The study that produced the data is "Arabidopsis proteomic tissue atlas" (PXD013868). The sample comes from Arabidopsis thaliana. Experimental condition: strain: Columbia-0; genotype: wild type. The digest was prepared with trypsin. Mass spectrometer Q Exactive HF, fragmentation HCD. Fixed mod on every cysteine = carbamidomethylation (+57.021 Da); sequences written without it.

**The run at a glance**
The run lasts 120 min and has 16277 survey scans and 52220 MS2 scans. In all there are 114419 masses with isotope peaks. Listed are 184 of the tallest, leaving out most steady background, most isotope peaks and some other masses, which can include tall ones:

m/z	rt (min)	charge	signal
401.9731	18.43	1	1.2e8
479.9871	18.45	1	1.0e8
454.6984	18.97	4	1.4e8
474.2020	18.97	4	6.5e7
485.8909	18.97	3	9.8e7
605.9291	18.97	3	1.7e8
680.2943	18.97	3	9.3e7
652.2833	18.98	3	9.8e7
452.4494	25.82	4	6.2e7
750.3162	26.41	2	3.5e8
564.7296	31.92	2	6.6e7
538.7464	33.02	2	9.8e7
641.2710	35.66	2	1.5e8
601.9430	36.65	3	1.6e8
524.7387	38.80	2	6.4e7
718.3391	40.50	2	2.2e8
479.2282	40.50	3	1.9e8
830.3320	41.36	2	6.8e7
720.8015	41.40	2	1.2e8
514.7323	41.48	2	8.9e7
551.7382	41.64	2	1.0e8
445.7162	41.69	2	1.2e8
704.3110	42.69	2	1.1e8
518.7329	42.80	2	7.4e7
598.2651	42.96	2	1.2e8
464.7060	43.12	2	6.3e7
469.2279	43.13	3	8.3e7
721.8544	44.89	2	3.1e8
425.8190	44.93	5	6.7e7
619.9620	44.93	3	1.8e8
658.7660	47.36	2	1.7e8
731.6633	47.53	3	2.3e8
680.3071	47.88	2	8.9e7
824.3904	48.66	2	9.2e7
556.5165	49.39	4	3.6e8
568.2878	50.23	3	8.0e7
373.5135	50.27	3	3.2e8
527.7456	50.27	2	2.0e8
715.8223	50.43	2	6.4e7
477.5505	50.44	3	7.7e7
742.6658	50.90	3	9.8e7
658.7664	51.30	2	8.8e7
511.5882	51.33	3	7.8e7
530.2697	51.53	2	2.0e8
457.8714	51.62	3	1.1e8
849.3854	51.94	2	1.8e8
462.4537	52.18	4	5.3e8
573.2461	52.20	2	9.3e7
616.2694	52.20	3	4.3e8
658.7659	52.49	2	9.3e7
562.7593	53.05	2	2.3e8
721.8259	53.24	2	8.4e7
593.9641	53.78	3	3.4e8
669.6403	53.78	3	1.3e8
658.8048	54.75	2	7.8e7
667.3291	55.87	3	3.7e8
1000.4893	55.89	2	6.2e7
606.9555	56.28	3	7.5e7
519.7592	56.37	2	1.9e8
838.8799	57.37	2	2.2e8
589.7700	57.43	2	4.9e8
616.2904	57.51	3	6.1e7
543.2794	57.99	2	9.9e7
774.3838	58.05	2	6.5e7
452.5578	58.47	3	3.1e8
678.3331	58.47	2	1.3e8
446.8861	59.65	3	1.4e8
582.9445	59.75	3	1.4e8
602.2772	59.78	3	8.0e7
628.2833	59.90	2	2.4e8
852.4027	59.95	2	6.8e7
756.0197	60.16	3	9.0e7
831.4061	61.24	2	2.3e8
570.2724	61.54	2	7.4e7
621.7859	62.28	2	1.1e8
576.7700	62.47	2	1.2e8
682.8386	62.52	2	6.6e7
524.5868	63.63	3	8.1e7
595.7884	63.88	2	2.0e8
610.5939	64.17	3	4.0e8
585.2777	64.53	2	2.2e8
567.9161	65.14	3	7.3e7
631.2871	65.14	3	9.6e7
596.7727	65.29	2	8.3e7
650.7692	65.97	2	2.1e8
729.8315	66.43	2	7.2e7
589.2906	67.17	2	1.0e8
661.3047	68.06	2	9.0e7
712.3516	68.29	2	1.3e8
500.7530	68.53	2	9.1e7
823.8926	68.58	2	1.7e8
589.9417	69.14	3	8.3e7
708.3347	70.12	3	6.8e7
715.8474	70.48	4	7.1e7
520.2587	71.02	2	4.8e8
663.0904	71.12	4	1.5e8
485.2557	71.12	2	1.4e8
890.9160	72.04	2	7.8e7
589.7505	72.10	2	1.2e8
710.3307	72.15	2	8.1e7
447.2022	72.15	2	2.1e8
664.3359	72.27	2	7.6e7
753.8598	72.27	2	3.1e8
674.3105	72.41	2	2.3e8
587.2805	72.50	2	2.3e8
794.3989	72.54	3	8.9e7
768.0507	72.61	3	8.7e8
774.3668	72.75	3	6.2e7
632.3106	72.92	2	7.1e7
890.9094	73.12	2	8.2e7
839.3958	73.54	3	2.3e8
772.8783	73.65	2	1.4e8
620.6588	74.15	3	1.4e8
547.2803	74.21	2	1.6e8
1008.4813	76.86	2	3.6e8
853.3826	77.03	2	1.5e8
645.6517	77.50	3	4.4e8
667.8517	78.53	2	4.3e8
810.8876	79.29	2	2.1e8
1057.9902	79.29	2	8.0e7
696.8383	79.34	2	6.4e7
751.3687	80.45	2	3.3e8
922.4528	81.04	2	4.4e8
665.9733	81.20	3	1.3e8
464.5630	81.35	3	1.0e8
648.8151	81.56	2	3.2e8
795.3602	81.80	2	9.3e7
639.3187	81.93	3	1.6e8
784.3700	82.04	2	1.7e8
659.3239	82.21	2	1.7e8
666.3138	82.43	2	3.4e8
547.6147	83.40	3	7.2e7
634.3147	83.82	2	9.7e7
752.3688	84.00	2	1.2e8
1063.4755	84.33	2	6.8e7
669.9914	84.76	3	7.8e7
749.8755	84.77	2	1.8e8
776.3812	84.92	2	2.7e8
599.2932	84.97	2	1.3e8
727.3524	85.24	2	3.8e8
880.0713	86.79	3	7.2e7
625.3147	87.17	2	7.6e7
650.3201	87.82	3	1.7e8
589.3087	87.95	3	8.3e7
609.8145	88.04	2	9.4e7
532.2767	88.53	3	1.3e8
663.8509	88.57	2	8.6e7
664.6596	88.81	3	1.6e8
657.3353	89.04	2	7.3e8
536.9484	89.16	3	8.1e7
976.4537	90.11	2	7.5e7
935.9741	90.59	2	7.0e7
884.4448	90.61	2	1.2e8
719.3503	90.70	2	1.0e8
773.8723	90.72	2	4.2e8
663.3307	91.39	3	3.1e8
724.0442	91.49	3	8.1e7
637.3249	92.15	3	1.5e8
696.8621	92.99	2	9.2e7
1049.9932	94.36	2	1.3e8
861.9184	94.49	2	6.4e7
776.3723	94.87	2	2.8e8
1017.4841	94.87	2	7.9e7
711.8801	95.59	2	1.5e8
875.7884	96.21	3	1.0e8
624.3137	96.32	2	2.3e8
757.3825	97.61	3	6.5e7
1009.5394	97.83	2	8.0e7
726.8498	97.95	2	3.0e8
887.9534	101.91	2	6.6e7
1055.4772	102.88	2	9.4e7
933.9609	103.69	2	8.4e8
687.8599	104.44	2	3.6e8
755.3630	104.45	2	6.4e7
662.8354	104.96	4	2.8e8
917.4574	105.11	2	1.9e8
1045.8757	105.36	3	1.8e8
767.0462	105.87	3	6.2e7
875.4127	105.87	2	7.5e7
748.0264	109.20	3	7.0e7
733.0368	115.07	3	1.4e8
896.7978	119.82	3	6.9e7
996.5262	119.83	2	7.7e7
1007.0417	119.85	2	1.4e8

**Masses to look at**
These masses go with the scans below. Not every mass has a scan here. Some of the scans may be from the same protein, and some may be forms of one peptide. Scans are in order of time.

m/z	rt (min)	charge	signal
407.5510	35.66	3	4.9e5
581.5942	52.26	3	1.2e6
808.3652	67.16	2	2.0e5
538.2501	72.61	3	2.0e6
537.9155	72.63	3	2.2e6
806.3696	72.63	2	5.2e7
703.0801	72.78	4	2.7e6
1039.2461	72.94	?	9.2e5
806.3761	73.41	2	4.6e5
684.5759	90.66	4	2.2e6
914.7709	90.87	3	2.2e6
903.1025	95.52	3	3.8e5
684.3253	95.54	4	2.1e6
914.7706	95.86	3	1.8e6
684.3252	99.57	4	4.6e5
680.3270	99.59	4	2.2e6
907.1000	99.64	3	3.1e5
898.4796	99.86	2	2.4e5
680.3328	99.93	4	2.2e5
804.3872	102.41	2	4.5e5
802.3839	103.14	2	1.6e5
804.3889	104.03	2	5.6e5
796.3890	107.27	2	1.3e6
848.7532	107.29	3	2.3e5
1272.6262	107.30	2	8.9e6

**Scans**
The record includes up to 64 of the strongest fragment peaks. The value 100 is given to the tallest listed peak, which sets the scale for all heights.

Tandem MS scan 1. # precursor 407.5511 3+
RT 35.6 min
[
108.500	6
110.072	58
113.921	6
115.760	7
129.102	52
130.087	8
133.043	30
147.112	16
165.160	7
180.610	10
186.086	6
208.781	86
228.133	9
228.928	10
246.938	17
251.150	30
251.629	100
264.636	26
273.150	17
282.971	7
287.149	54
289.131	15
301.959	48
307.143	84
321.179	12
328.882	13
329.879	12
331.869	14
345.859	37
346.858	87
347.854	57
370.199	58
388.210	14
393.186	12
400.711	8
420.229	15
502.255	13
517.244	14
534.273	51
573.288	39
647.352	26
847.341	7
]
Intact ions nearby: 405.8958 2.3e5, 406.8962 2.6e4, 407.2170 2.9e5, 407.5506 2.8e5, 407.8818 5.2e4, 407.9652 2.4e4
Likeliest peptide: HLHNALNLCK isolated at M+1, probability 0.99
Marked peaks: imm. H at 110.072, y1-H2O at 129.102, y1-NH3 at 130.087, imm. C(cam) at 133.043, y1 at 147.112, int. NA at 186.086, int. LN at 228.133, b2 at 251.150, b4++ at 251.629, b5++ at 287.149, y2-H2O at 289.131, y2 at 307.143, b3-H2O at 370.199, b3 at 388.210, b7++ at 400.711, y3 at 420.229, b4 at 502.255, y4-NH3 at 517.244, y4 at 534.273, b5 at 573.288, y5 at 647.352

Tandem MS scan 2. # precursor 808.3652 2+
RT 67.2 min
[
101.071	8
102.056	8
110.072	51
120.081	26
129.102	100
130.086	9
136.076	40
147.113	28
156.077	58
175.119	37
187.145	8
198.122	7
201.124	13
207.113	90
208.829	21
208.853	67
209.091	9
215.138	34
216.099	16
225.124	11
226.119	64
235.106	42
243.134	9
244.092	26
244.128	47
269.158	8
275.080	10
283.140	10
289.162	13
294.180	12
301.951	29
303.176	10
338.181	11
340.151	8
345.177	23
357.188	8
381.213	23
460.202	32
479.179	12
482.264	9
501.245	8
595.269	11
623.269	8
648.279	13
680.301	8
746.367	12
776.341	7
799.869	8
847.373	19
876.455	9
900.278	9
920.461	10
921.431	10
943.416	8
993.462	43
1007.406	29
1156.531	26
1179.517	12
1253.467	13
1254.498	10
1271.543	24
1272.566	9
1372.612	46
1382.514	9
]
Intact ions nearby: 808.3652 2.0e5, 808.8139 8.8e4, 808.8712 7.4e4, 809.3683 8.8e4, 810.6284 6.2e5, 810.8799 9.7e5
Likeliest peptide: DKTDYGW(+3.99)YTTSFK, probability 0.85
Marked peaks: imm. F at 120.081, y1-H2O at 129.102, y1-NH3 at 130.086, imm. Y at 136.076, y1 at 147.113, b2-H2O at 226.119, b2 at 244.128, y2 at 294.180, b3 at 345.177, y3 at 381.213, b4 at 460.202, y4 at 482.264, a5 at 595.269, b5 at 623.269, b6 at 680.301, y6 at 746.367, precursor-NH3++ at 799.869, y8 at 993.462, y9 at 1156.531, y10 at 1271.543, y11 at 1372.612

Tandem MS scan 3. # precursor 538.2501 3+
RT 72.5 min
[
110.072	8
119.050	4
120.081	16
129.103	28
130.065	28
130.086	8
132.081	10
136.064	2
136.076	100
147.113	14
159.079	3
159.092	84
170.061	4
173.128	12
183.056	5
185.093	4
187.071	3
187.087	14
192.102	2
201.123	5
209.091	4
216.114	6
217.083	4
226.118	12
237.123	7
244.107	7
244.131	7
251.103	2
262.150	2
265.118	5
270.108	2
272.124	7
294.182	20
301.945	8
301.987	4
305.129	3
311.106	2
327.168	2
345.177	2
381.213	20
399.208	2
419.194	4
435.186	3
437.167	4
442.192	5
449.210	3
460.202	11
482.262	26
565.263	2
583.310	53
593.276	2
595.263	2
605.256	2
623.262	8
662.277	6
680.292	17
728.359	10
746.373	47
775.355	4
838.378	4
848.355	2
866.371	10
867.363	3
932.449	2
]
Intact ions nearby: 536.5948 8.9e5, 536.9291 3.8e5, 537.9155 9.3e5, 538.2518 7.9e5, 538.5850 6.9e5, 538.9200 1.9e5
Likeliest peptide: DKTDYGWYTTSFK isolated at M+1, probability 0.99
Marked peaks: imm. F at 120.081, y1-H2O at 129.103, y1-NH3 at 130.086, imm. Y at 136.076, y1 at 147.113, imm. W at 159.092, int. GW-CO at 216.114, int. TD at 217.083, b2-H2O at 226.118, int. YT-CO at 237.123, int. GW at 244.107, b2 at 244.131, int. YT at 265.118, y2 at 294.182, b3-H2O at 327.168, b3 at 345.177, y3 at 381.213, int. TDYG at 437.167, b4-H2O at 442.192, b4 at 460.202, y4 at 482.262, y5 at 583.310, b5-H2O at 605.256, b5 at 623.262, b6-H2O at 662.277, b6 at 680.292, y6-H2O at 728.359, y6 at 746.373, a7 at 838.378, b7-H2O at 848.355, b7 at 866.371, y7 at 932.449

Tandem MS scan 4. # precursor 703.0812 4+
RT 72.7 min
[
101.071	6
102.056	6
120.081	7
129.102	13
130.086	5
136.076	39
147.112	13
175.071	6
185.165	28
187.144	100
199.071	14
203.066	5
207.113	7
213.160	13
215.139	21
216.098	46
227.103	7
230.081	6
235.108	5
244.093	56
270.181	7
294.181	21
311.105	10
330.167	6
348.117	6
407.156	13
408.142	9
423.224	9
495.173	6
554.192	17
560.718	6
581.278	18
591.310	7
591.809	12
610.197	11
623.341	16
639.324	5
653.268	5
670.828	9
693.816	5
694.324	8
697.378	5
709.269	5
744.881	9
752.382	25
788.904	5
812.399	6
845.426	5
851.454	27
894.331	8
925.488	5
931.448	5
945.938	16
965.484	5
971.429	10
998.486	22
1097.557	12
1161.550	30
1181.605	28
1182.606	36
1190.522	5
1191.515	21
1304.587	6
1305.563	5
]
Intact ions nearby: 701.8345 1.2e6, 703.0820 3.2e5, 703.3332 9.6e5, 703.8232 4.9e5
Likeliest peptide: DSSTNHDHPEISPGVYFLDHQSVAR isolated at M+1, probability 0.90
Marked peaks: imm. Q at 101.071, imm. E at 102.056, imm. F at 120.081, imm. Y at 136.076, a2 at 175.071, b2 at 203.066, b10++ at 560.718, y6 at 697.378, y13++ at 744.881, y7 at 812.399, b8 at 894.331, y8 at 925.488

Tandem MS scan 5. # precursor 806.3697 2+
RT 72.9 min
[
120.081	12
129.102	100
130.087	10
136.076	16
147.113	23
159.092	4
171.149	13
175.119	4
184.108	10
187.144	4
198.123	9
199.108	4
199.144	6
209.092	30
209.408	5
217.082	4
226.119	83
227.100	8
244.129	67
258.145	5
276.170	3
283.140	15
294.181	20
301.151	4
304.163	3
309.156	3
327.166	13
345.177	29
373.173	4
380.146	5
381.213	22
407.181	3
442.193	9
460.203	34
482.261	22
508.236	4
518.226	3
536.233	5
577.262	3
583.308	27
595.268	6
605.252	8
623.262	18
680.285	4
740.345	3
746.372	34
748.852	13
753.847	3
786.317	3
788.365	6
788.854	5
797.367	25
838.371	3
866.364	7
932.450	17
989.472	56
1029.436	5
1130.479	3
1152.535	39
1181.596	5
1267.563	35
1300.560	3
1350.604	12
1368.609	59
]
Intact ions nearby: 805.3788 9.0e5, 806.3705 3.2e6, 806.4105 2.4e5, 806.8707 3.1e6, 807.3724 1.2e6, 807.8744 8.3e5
Compared with scan 2, the neutral mass is about 3.99 Da lighter. Shared peaks include scan 2's b4, b5, b6, y1, y2, y3, y4 and y6. Moved by the same mass: that scan's y8 to 989.472, y9 to 1152.535, y10 to 1267.563, y11 to 1368.609.
Likeliest peptide: DKTDYGWYTTSFK, probability 0.99
Marked peaks: imm. F at 120.081, y1-H2O at 129.102, y1-NH3 at 130.087, imm. Y at 136.076, y1 at 147.113, imm. W at 159.092, int. TD at 217.082, b2-H2O at 226.119, b2-NH3 at 227.100, b2 at 244.129, y2-H2O at 276.170, y2 at 294.181, b3-H2O at 327.166, b3 at 345.177, int. TDY at 380.146, y3 at 381.213, b4-H2O at 442.193, b4 at 460.203, y4 at 482.261, y5 at 583.308, a5 at 595.268, b5-H2O at 605.252, b5 at 623.262, b6 at 680.285, y12-NH3++ at 740.345, y6 at 746.372, y12++ at 748.852, precursor-H2O++ at 797.367, a7 at 838.371, b7 at 866.364, y7 at 932.450, y8 at 989.472, b8 at 1029.436, b9 at 1130.479, y9 at 1152.535, y10 at 1267.563, y11-H2O at 1350.604, y11 at 1368.609

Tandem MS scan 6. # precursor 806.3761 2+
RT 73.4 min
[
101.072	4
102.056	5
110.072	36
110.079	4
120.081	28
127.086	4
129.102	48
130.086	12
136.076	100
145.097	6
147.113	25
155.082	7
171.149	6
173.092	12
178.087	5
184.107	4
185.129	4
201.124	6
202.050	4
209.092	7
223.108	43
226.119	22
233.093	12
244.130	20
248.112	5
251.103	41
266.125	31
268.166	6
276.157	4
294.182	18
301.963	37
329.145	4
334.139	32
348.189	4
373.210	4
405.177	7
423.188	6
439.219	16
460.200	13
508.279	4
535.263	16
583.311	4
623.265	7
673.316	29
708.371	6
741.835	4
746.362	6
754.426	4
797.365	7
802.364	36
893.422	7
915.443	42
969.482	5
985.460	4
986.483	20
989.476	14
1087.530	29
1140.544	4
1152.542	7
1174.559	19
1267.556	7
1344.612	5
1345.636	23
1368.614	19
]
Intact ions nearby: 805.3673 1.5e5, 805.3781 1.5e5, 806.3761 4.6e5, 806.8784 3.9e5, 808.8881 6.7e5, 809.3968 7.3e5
The same precursor as scan 5. The peaks in common include scan 5's y1, y2, y5, y6, y8, y9, y10 and y11.
Likeliest peptide: DKTDYGWYTTSFK, probability 0.90
Marked peaks: imm. F at 120.081, y1-H2O at 129.102, y1-NH3 at 130.086, imm. Y at 136.076, y1 at 147.113, b2-H2O at 226.119, b2 at 244.130, y2 at 294.182, b4 at 460.200, y5 at 583.311, b5 at 623.265, y6 at 746.362, precursor-H2O++ at 797.365, y8 at 989.476, y9 at 1152.542, y10 at 1267.556, y11 at 1368.614

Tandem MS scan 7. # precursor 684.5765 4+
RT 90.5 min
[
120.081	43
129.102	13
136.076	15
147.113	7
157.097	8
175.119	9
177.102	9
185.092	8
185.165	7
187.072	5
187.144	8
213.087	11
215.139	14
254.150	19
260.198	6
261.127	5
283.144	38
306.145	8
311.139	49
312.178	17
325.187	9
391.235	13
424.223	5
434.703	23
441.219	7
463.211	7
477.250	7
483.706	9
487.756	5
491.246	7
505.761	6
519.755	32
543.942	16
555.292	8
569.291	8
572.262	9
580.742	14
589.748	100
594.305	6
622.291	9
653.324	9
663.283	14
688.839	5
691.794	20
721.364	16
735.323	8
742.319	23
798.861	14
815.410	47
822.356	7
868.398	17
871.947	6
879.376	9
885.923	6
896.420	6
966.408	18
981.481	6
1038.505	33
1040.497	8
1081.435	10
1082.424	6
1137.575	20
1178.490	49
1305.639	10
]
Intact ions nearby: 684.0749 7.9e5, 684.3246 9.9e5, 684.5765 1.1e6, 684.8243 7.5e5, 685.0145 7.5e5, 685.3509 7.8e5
Likeliest peptide: AGENHLVM(+15.99)LGVLTGFPDSGSYMEHR isolated at M+2, probability 0.99
Marked peaks: imm. F at 120.081, int. GV-CO at 129.102, imm. Y at 136.076, int. GV at 157.097, y1 at 175.119, int. PD-CO at 185.092, int. GE at 187.072, int. LT-CO at 187.144, int. PD at 213.087, int. LT at 215.139, int. M(+15.99)L at 261.127, int. TGF at 306.145, y2 at 312.178, b8++ at 434.703, y3 at 441.219, y8++ at 483.706, b9++ at 491.246, b10++ at 519.755, b11++ at 569.291, y4 at 572.262, y10-H2O++ at 580.742, y10++ at 589.748, b6 at 622.291, y11++ at 663.283, y12++ at 691.794, b7 at 721.364, y5 at 735.323, y13++ at 742.319, y14++ at 798.861, y6 at 822.356, b8 at 868.398, y7 at 879.376, y8 at 966.408, b9 at 981.481, b10 at 1038.505, y9 at 1081.435, b11 at 1137.575, y10 at 1178.490

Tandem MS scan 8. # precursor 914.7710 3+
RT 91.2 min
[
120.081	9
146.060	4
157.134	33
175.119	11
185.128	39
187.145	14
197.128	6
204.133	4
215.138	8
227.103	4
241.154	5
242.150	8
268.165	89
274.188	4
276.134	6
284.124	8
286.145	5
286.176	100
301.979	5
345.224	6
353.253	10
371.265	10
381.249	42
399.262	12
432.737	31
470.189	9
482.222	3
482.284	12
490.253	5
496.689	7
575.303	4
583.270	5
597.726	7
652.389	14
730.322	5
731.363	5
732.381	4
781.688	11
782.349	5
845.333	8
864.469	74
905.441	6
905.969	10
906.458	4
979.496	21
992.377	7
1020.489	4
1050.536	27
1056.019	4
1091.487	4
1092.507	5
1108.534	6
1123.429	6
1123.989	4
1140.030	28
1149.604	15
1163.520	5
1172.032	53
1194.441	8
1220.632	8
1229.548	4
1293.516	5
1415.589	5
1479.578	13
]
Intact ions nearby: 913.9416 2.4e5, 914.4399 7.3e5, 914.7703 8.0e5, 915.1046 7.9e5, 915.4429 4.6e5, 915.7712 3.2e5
Likeliest peptide: LATINPRMEYSANDILSTESNNCK isolated at M+1, probability 0.35
Marked peaks: a2 at 157.134, b2 at 185.128, int. TI-CO at 187.145, int. TI-H2O at 197.128, int. TI at 215.138, b3-H2O at 268.165, b3 at 286.176, a4 at 371.265, b4-H2O at 381.249, b4 at 399.262, y8++ at 470.189, y10++ at 583.270, b13++ at 731.363, y20-NH3++ at 1163.520, y20++ at 1172.032

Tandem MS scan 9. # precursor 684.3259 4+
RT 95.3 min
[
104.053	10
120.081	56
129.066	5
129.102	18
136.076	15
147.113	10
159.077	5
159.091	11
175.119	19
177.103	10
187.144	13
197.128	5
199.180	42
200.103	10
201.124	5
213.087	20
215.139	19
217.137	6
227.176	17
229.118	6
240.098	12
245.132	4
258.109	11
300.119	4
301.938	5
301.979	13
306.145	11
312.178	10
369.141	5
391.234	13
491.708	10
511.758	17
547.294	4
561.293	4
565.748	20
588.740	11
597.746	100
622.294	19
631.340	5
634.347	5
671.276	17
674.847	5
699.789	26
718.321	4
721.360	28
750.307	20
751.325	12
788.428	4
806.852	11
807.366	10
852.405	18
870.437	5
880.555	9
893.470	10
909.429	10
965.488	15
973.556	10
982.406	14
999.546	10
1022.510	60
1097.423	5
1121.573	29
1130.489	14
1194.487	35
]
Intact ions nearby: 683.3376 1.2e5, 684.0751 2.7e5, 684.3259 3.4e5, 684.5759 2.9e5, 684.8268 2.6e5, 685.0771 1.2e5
Likeliest peptide: AGENHLVMLGVLTGFPDSGSYM(+15.99)EHR isolated at M+1, probability 0.99
Marked peaks: imm. M at 104.053, imm. F at 120.081, b2 at 129.066, imm. Y at 136.076, int. TG at 159.077, y1 at 175.119, int. LT-CO at 187.144, int. LT-H2O at 197.128, int. PD at 213.087, int. LT at 215.139, int. ML-CO at 217.137, b3-H2O at 240.098, int. ML at 245.132, b3 at 258.109, int. PDS at 300.119, int. TGF at 306.145, y2 at 312.178, y8++ at 491.708, b10++ at 511.758, b11++ at 561.293, y10-CH4SO++ at 565.748, y10-H2O++ at 588.740, y10++ at 597.746, b6 at 622.294, y11++ at 671.276, y12++ at 699.789, b7 at 721.360, y13++ at 750.307, y5 at 751.325, y14++ at 806.852, b8 at 852.405, b9 at 965.488, y8 at 982.406, b10 at 1022.510, y9 at 1097.423, b11 at 1121.573, y10-CH4SO at 1130.489, y10 at 1194.487

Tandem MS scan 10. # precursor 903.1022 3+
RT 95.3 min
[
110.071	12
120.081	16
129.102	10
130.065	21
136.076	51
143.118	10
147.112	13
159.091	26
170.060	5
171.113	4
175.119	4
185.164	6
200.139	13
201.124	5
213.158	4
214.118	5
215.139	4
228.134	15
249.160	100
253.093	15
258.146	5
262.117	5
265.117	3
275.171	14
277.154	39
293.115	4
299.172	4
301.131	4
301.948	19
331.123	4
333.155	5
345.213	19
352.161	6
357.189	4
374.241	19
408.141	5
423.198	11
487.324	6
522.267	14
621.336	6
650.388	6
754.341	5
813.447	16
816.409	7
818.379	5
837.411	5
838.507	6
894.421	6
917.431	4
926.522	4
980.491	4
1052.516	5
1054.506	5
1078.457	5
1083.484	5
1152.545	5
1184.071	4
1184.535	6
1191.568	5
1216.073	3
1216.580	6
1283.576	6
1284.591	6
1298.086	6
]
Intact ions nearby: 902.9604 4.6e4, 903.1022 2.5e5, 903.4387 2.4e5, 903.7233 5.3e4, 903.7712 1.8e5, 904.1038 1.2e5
Likeliest peptide: LYEDGGLQHVFM(+15.99)M(+15.99)NNIYYIVQK, probability 0.90
Marked peaks: imm. H at 110.071, imm. F at 120.081, y1-H2O at 129.102, imm. Y at 136.076, int. GL-CO at 143.118, y1 at 147.112, int. GL at 171.113, int. IV-CO at 185.164, int. NI-CO at 200.139, int. IV at 213.158, int. NI at 228.134, a2 at 249.160, y2-NH3 at 258.146, int. YE-CO at 265.117, y2 at 275.171, b2 at 277.154, int. YE at 293.115, int. GLQ at 299.172, y3 at 374.241, int. YED at 408.141, y4 at 487.324, y5 at 650.388, y6 at 813.447, y7 at 926.522, y20-CH4SO++ at 1184.071, y20++ at 1216.073, y20++ isotope at 1216.580

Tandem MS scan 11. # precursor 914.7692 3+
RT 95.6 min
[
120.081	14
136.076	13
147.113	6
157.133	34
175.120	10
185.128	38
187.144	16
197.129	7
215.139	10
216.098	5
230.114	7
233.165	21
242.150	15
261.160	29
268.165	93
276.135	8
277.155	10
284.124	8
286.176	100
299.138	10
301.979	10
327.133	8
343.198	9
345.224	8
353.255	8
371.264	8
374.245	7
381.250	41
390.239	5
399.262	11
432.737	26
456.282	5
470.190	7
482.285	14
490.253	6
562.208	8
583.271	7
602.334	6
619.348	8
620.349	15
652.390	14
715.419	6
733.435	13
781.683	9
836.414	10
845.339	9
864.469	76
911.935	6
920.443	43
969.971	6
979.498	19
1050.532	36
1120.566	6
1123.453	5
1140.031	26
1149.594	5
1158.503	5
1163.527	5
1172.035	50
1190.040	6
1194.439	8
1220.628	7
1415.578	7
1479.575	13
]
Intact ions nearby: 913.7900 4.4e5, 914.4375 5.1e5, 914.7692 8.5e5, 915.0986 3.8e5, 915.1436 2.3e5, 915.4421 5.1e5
Likeliest peptide: LATINPRMEYSANDILSTESNNCK isolated at M+1, probability 0.30
Marked peaks: imm. Y at 136.076, y1 at 147.113, a2 at 157.133, b2 at 185.128, b3-H2O at 268.165, b3 at 286.176, a4 at 371.264, b4-H2O at 381.250, b4 at 399.262, y8++ at 470.190, y10++ at 583.271, b15-H2O++ at 836.414, y20-NH3++ at 1163.527, y20++ at 1172.035

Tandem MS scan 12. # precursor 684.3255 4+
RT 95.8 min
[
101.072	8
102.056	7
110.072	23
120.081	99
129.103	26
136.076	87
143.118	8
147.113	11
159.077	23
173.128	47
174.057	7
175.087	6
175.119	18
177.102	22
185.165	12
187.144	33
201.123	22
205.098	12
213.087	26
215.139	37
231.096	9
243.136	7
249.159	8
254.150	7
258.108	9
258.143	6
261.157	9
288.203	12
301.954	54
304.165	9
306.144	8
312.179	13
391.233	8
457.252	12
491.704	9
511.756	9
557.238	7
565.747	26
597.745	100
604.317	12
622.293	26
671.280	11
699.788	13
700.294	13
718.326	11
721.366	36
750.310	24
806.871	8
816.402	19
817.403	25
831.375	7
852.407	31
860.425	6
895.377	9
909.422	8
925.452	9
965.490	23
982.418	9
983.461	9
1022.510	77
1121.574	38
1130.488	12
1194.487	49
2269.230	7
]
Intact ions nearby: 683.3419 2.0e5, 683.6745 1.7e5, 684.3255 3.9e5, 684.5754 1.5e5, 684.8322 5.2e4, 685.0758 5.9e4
Likeliest peptide: AGENHLVMLGVLTGFPDSGSYM(+15.99)EHR isolated at M+1, probability 0.99
Marked peaks: a2 at 101.072, imm. E at 102.056, imm. H at 110.072, imm. F at 120.081, imm. Y at 136.076, int. TG at 159.077, y1 at 175.119, int. GF-CO at 177.102, int. LT-CO at 187.144, int. GF at 205.098, int. PD at 213.087, int. LT at 215.139, b3 at 258.108, int. TGF at 306.144, y2 at 312.179, y8++ at 491.704, b10++ at 511.756, y10-CH4SO++ at 565.747, y10++ at 597.745, b6 at 622.293, y11++ at 671.280, y12++ at 699.788, y12++ isotope at 700.294, b7 at 721.366, y13++ at 750.310, y14++ at 806.871, y7-CH4SO at 831.375, b8 at 852.407, y7 at 895.377, b9 at 965.490, y8 at 982.418, b20-NH3++ at 983.461, b10 at 1022.510, b11 at 1121.574, y10-CH4SO at 1130.488, y10 at 1194.487

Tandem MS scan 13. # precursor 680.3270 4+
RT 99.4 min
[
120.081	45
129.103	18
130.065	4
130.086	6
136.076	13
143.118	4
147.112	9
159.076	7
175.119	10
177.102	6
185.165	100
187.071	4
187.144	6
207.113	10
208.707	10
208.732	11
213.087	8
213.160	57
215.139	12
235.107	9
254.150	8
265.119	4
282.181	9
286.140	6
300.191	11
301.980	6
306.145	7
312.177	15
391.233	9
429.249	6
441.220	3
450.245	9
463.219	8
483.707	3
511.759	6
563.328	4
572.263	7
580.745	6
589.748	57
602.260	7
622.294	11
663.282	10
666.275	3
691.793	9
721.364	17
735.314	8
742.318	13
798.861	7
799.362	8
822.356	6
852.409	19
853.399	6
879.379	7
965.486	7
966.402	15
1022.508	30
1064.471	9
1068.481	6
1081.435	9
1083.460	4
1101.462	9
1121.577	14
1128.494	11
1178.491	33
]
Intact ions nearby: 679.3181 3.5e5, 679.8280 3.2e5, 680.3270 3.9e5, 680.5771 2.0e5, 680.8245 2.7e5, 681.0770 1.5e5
Likeliest peptide: AGENHLVMLGVLTGFPDSGSYMEHR isolated at M+1, probability 0.99
Marked peaks: imm. F at 120.081, imm. Y at 136.076, int. TG at 159.076, y1 at 175.119, int. LV-CO at 185.165, int. GE at 187.071, int. LT-CO at 187.144, int. PD at 213.087, int. LV at 213.160, int. LT at 215.139, int. TGF at 306.145, y2 at 312.177, y3 at 441.220, y8++ at 483.707, b10++ at 511.759, y4 at 572.263, y10-H2O++ at 580.745, y10++ at 589.748, b6 at 622.294, y11++ at 663.282, y12++ at 691.793, b7 at 721.364, y13++ at 742.318, y14++ at 798.861, y14++ isotope at 799.362, y6 at 822.356, b8 at 852.409, y7 at 879.379, b9 at 965.486, y8 at 966.402, b10 at 1022.508, y9 at 1081.435, b11 at 1121.577, y10 at 1178.491

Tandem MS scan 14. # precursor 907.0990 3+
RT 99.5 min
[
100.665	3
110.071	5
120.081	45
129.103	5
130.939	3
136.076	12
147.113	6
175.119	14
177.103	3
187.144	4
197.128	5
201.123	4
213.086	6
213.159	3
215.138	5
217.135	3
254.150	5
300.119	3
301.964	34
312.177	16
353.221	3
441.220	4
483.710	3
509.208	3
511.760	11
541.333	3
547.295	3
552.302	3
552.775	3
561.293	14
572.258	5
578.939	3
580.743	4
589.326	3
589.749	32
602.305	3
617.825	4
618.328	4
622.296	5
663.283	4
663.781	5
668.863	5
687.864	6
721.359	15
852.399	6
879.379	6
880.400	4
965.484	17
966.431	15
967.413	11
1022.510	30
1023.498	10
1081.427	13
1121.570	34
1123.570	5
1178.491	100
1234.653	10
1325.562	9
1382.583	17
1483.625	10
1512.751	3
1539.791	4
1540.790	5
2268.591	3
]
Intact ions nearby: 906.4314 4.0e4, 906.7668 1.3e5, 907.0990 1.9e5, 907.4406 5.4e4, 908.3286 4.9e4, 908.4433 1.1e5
Likeliest peptide: AGENHLVMLGVLTGFPDSGSYMEHR isolated at M+2, probability 0.99
Marked peaks: imm. H at 110.071, imm. F at 120.081, imm. Y at 136.076, y1 at 175.119, int. LT-CO at 187.144, int. LT-H2O at 197.128, int. PD at 213.086, int. LV at 213.159, int. LT at 215.138, int. PDS at 300.119, y2 at 312.177, y3 at 441.220, y8++ at 483.710, b5 at 509.208, b10++ at 511.760, b11-NH3++ at 552.775, b11++ at 561.293, y4 at 572.258, y10-H2O++ at 580.743, y10++ at 589.749, b12++ at 617.825, b12++ isotope at 618.328, b6 at 622.296, y11++ at 663.283, y11++ isotope at 663.781, b14-H2O++ at 687.864, b7 at 721.359, b8 at 852.399, y7 at 879.379, b9 at 965.484, b10 at 1022.510, y9 at 1081.427, b11 at 1121.570, y10 at 1178.491, b12 at 1234.653, y11 at 1325.562, y12 at 1382.583, y13 at 1483.625, b15 at 1539.791, b15 isotope at 1540.790

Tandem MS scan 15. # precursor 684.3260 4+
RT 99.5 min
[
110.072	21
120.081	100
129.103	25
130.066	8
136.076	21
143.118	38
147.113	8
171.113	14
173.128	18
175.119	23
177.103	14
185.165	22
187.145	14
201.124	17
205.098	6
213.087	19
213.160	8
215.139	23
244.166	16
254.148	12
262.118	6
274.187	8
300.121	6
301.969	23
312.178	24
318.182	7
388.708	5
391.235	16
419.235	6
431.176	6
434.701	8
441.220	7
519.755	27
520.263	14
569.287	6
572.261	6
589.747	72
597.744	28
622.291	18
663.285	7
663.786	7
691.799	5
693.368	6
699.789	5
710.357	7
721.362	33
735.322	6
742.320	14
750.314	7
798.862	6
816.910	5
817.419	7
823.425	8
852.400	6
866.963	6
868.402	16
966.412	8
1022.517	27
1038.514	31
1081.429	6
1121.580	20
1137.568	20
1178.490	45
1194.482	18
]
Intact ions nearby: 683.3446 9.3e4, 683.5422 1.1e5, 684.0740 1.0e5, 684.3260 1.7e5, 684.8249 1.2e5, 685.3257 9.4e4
Likeliest peptide: AGENHLVM(+15.99)LGVLTGFPDSGSYMEHR isolated at M+1, probability 0.99
Marked peaks: imm. H at 110.072, imm. F at 120.081, imm. Y at 136.076, int. LG-CO at 143.118, int. LG at 171.113, y1 at 175.119, int. GF-CO at 177.103, int. LV-CO at 185.165, int. LT-CO at 187.145, int. GF at 205.098, int. PD at 213.087, int. LV at 213.160, int. LT at 215.139, int. PDS at 300.121, y2 at 312.178, b8++ at 434.701, y3 at 441.220, b10++ at 519.755, b11++ at 569.287, y4 at 572.261, y10++ at 589.747, b6 at 622.291, y11++ at 663.285, y11++ isotope at 663.786, y12++ at 691.799, a7 at 693.368, b7 at 721.362, y5 at 735.322, y13++ at 742.320, y14++ at 798.862, b8 at 868.402, y8 at 966.412, b10 at 1038.514, y9 at 1081.429, b11 at 1137.568, y10 at 1178.490

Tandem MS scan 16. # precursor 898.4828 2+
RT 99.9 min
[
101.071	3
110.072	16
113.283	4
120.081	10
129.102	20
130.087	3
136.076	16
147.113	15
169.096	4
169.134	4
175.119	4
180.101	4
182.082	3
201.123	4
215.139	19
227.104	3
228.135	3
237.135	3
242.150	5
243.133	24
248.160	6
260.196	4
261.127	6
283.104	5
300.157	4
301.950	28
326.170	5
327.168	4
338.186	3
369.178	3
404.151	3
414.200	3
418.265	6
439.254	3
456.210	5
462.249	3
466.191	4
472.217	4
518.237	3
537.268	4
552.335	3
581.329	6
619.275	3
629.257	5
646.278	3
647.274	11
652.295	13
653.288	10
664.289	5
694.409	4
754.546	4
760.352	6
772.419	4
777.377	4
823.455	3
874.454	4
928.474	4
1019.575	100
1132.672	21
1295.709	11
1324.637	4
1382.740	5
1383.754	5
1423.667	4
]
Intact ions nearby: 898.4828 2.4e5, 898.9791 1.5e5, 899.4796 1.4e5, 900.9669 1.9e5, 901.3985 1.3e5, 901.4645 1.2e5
Likeliest peptide: LEGNSYIPVELYGLTK, probability 0.90
Marked peaks: y1-H2O at 129.102, y1-NH3 at 130.087, imm. Y at 136.076, y1 at 147.113, a2 at 215.139, b2 at 243.133, y2 at 248.160, b3 at 300.157, int. PVE at 326.170, b4 at 414.200, y4 at 418.265, int. IPVE at 439.254, y5 at 581.329, b6-H2O at 646.278, b6-NH3 at 647.274, b6 at 664.289, y6 at 694.409, b7-NH3 at 760.352, b7 at 777.377, y7 at 823.455, y9 at 1019.575, y10 at 1132.672, y11 at 1295.709, y12 at 1382.740, y12 isotope at 1383.754

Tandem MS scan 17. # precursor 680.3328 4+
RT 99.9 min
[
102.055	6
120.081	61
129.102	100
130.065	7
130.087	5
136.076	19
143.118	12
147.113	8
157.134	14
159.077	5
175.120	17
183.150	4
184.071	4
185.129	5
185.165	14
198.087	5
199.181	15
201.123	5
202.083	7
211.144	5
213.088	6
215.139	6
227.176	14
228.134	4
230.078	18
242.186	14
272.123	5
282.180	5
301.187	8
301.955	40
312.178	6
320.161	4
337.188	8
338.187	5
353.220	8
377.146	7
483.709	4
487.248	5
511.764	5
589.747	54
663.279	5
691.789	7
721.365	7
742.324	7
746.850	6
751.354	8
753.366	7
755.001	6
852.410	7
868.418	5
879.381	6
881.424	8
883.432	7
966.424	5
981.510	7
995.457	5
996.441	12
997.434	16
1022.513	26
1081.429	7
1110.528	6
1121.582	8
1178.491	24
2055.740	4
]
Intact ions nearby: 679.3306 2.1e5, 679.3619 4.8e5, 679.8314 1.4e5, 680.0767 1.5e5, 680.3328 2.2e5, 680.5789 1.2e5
Likeliest peptide: AGENHLVMLGVLTGFPDSGSYMEHR isolated at M+1, probability 0.90
Marked peaks: imm. E at 102.055, imm. F at 120.081, imm. Y at 136.076, y1 at 175.120, y2 at 312.178, y8++ at 483.709, b10++ at 511.764, y10++ at 589.747, y11++ at 663.279, y12++ at 691.789, b7 at 721.365, y13++ at 742.324, b8 at 852.410, y7 at 879.381, y8 at 966.424, b10 at 1022.513, y9 at 1081.429, b11 at 1121.582, y10 at 1178.491

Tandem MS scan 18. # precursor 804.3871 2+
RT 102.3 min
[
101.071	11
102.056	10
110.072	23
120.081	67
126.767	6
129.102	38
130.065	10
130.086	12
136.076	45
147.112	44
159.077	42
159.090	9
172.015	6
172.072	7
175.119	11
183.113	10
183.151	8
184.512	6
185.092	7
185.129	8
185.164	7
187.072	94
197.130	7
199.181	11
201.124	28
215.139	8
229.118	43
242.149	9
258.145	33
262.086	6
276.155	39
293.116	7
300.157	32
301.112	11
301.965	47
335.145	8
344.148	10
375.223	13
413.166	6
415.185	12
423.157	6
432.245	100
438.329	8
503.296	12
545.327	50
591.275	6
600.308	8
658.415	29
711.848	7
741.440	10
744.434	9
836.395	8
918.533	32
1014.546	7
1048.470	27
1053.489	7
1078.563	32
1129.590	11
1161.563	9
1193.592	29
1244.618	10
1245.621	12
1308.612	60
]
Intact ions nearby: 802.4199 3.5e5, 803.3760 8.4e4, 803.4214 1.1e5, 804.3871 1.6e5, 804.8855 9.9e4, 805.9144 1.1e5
Likeliest peptide: DALDDCLM(+15.99)ILGVEK, probability 0.99
Marked peaks: imm. E at 102.056, y1-H2O at 129.102, y1-NH3 at 130.086, y1 at 147.112, a2 at 159.077, int. AL at 185.129, b2 at 187.072, int. LD-CO at 201.124, int. LD at 229.118, y2-H2O at 258.145, y2 at 276.155, b3 at 300.157, int. LDD at 344.148, y3 at 375.223, b4 at 415.185, y4 at 432.245, y5 at 545.327, y6 at 658.415, y8 at 918.533, y9 at 1078.563, y10-CH4SO at 1129.590, y10 at 1193.592, y11-CH4SO at 1244.618, y11-CH4SO isotope at 1245.621, y11 at 1308.612

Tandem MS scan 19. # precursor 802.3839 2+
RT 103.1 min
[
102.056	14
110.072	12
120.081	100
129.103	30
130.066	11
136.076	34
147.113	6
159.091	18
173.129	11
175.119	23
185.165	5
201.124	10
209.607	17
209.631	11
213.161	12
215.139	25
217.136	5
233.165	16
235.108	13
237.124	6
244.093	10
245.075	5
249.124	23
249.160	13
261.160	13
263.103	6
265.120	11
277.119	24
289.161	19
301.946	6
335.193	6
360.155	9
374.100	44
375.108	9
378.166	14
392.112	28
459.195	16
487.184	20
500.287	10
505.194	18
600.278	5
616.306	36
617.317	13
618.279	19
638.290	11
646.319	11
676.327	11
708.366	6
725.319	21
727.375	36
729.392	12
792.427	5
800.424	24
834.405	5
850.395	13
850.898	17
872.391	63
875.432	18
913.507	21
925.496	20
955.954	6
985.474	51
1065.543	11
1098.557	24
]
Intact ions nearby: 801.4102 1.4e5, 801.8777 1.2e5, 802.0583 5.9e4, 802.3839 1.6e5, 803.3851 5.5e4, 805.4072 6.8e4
Likeliest peptide: EDM(+15.99)LLIFSSFDNR isolated at M+1, probability 0.99
Marked peaks: a1 at 102.056, imm. F at 120.081, y1 at 175.119, int. IF-CO at 233.165, int. FS at 235.108, b2 at 245.075, int. IF at 261.160, int. FD at 263.103, y2 at 289.161, b3-H2O at 374.100, b3 at 392.112, b4-H2O at 487.184, b4 at 505.194, b5 at 618.279, y5 at 638.290, y6 at 725.319, y7 at 872.391, y8 at 985.474, y9 at 1098.557

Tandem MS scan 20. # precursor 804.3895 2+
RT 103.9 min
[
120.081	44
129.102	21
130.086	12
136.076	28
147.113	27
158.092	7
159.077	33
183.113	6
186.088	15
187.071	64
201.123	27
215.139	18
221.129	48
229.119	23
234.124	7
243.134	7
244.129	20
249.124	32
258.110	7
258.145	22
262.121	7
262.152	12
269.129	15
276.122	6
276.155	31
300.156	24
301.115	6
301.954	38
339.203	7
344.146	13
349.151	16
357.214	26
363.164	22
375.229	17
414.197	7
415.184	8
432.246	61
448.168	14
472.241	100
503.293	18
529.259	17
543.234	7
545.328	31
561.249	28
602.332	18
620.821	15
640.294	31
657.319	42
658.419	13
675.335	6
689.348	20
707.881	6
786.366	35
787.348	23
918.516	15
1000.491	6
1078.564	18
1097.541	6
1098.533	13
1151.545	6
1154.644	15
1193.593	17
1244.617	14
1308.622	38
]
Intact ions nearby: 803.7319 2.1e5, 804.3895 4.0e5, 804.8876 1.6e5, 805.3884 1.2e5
The same precursor as scan 18, but 2 min later. The peaks in common include that scan's y2, y3, y4, y5, y6, y9, y10 and y11.
Likeliest peptide: DALDDCLM(+15.99)ILGVEK, probability 0.99
Marked peaks: y1-H2O at 129.102, y1-NH3 at 130.086, y1 at 147.113, a2 at 159.077, b2 at 187.071, y2-H2O at 258.145, y2 at 276.155, b3 at 300.156, int. LDD at 344.146, y3-H2O at 357.214, y3 at 375.229, b4 at 415.184, y4 at 432.246, y5 at 545.328, y6 at 658.419, y9 at 1078.564, y10 at 1193.593, y11-CH4SO at 1244.617, y11 at 1308.622

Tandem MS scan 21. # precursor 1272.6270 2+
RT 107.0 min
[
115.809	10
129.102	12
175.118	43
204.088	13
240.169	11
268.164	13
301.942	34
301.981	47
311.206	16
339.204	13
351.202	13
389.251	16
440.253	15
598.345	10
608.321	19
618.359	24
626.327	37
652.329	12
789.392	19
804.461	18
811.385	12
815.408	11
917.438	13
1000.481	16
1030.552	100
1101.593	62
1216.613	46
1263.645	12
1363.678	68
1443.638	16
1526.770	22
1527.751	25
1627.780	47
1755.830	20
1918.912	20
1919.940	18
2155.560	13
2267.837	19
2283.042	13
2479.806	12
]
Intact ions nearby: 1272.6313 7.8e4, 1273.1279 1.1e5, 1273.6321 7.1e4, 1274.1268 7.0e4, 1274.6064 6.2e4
Likeliest peptide: APGLTWYQTYFDAPESVSAATIR, probability 0.99
Marked peaks: y1 at 175.118, int. PGL at 268.164, a4 at 311.206, b4 at 339.204, y3 at 389.251, b5 at 440.253, b6-H2O at 608.321, y6 at 618.359, b6 at 626.327, b7 at 789.392, y8 at 804.461, b8 at 917.438, b9-H2O at 1000.481, y10 at 1030.552, y11 at 1101.593, y12 at 1216.613, y13 at 1363.678, b12 at 1443.638, y14 at 1526.770, y15 at 1627.780, y16 at 1755.830, y17 at 1918.912

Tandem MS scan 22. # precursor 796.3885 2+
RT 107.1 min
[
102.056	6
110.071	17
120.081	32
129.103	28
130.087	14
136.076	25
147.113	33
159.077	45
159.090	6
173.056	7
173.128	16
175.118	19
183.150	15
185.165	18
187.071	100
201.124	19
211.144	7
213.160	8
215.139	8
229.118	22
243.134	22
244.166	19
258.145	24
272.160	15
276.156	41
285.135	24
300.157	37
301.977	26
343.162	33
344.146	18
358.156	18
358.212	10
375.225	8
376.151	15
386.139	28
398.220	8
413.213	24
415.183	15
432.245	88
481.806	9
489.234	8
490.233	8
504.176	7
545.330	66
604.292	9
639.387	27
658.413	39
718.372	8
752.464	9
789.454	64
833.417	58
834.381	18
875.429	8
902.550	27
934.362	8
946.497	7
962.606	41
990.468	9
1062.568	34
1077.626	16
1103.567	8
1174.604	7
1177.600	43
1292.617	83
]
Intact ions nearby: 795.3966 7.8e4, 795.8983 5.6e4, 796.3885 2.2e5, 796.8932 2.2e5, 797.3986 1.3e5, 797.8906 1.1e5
Against scan 18, the neutral mass is about 16.00 Da lighter. Shared peaks include scan 18's b3, b4, y1, y2, y3, y4, y5 and y6. Shifted by that mass: scan 18's y9 to 1062.568, y10 to 1177.600, y11 to 1292.617.
Likeliest peptide: DALDDCLMILGVEK, probability 0.99
Marked peaks: imm. E at 102.056, y1-H2O at 129.103, y1-NH3 at 130.087, y1 at 147.113, a2 at 159.077, b2 at 187.071, int. LD-CO at 201.124, int. LD at 229.118, y2-H2O at 258.145, a3 at 272.160, y2 at 276.156, b3 at 300.157, int. LDD at 344.146, y3 at 375.225, b4 at 415.183, y4 at 432.245, int. LDDC at 504.176, y5 at 545.330, y6 at 658.413, y7 at 789.454, b8 at 934.362, y9 at 1062.568, y10 at 1177.600, y11 at 1292.617

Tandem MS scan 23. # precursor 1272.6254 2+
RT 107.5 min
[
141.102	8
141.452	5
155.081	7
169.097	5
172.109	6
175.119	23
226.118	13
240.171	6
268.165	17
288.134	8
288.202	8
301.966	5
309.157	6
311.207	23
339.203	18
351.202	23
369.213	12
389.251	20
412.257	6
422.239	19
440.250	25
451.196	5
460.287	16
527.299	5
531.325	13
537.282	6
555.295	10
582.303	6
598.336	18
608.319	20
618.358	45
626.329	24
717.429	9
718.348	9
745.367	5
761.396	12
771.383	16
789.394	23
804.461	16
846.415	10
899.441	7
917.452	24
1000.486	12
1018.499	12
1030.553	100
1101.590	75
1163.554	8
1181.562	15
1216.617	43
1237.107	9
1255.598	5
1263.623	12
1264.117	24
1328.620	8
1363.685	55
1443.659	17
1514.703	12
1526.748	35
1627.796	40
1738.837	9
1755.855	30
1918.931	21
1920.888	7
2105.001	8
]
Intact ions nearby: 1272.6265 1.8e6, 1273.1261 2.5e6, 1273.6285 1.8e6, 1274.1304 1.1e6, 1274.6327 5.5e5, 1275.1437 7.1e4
The same precursor as scan 21. Shared peaks include that scan's y10, y11, y12, y13, y14, y15, y16 and y17.
Likeliest peptide: APGLTWYQTYFDAPESVSAATIR, probability 0.99
Marked peaks: a2 at 141.102, int. PG at 155.081, b2 at 169.097, y1 at 175.119, b3 at 226.118, int. PGL at 268.165, int. TW at 288.134, y2 at 288.202, a4 at 311.207, b4 at 339.203, int. PGLT at 369.213, y3 at 389.251, a5 at 412.257, b5-H2O at 422.239, b5 at 440.250, int. TWY at 451.196, y4 at 460.287, y5 at 531.325, int. PGLTW at 555.295, a6 at 598.336, b6-H2O at 608.319, y6 at 618.358, b6 at 626.329, y7 at 717.429, a7 at 761.396, b7-H2O at 771.383, b7 at 789.394, y8 at 804.461, b8-H2O at 899.441, b8 at 917.452, b9-H2O at 1000.486, b9 at 1018.499, y10 at 1030.553, y11 at 1101.590, b10-H2O at 1163.554, b10 at 1181.562, y12 at 1216.617, y22++ at 1237.107, precursor-H2O++ at 1263.623, precursor-NH3++ at 1264.117, b11 at 1328.620, y13 at 1363.685, b12 at 1443.659, b13 at 1514.703, y14 at 1526.748, y15 at 1627.796, y16-NH3 at 1738.837, y16 at 1755.855, y17 at 1918.931, y18 at 2105.001

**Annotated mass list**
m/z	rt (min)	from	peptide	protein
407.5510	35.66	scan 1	HLHNALNLCK isolated at M+1	BGAL11 (or a close relative)
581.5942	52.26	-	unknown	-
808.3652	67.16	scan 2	DKTDYGW(+3.99)YTTSFK	BGAL11
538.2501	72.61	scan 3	DKTDYGWYTTSFK isolated at M+1	BGAL11
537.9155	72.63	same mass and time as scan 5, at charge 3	DKTDYGWYTTSFK	BGAL11
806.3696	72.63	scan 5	DKTDYGWYTTSFK	BGAL11
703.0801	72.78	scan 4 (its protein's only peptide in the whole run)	DSSTNHDHPEISPGVYFLDHQSVAR isolated at M+1	Uncharacterized protein (A0A5S9XDR6) (rests on one peptide)
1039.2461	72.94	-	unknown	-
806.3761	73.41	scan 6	DKTDYGWYTTSFK	BGAL11
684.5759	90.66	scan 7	AGENHLVM(+15.99)LGVLTGFPDSGSYMEHR isolated at M+2	BGAL11
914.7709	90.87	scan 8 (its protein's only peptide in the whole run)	LATINPRMEYSANDILSTESNNCK isolated at M+1 (only a guess)	Uncharacterized protein (A0A178V4J8), if the peptide is right (rests on one peptide)
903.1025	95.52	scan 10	LYEDGGLQHVFM(+15.99)M(+15.99)NNIYYIVQK	EXO70F1
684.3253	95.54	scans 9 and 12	AGENHLVMLGVLTGFPDSGSYM(+15.99)EHR isolated at M+1	BGAL11
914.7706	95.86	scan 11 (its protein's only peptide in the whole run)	LATINPRMEYSANDILSTESNNCK isolated at M+1 (only a guess)	Uncharacterized protein (A0A178V4J8), if the peptide is right (rests on one peptide)
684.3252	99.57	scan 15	AGENHLVM(+15.99)LGVLTGFPDSGSYMEHR isolated at M+1	BGAL11
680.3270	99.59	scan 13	AGENHLVMLGVLTGFPDSGSYMEHR isolated at M+1	BGAL11
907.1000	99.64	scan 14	AGENHLVMLGVLTGFPDSGSYMEHR isolated at M+2	BGAL11
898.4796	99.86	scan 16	LEGNSYIPVELYGLTK	BGAL11
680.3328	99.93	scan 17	AGENHLVMLGVLTGFPDSGSYMEHR isolated at M+1	BGAL11
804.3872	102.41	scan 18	DALDDCLM(+15.99)ILGVEK	EXO70F1
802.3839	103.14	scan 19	EDM(+15.99)LLIFSSFDNR isolated at M+1	EXO70F1
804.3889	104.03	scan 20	DALDDCLM(+15.99)ILGVEK	EXO70F1
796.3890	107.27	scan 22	DALDDCLMILGVEK	EXO70F1
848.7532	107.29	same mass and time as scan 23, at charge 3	APGLTWYQTYFDAPESVSAATIR	BGAL11
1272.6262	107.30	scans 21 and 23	APGLTWYQTYFDAPESVSAATIR	BGAL11

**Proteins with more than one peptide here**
- Scans 1, 2, 3, 5, 6, 7, 9, 12, 13, 14, 15, 16, 17, 21 and 23: 5 peptides of Beta-galactosidase 11 (BGAL11, Q9SCV1). These scans cover residues 349-358, 465-493, 549-573 and 629-651 of its 845 residues. 1 of the peptides could also come from a close relative.
- Scans 10, 18, 19, 20 and 22: 3 peptides of Exocyst subunit Exo70 family protein (EXO70F1, F4K8Y6). These scans cover residues 45-57, 272-285 and 500-521 of its 683 residues.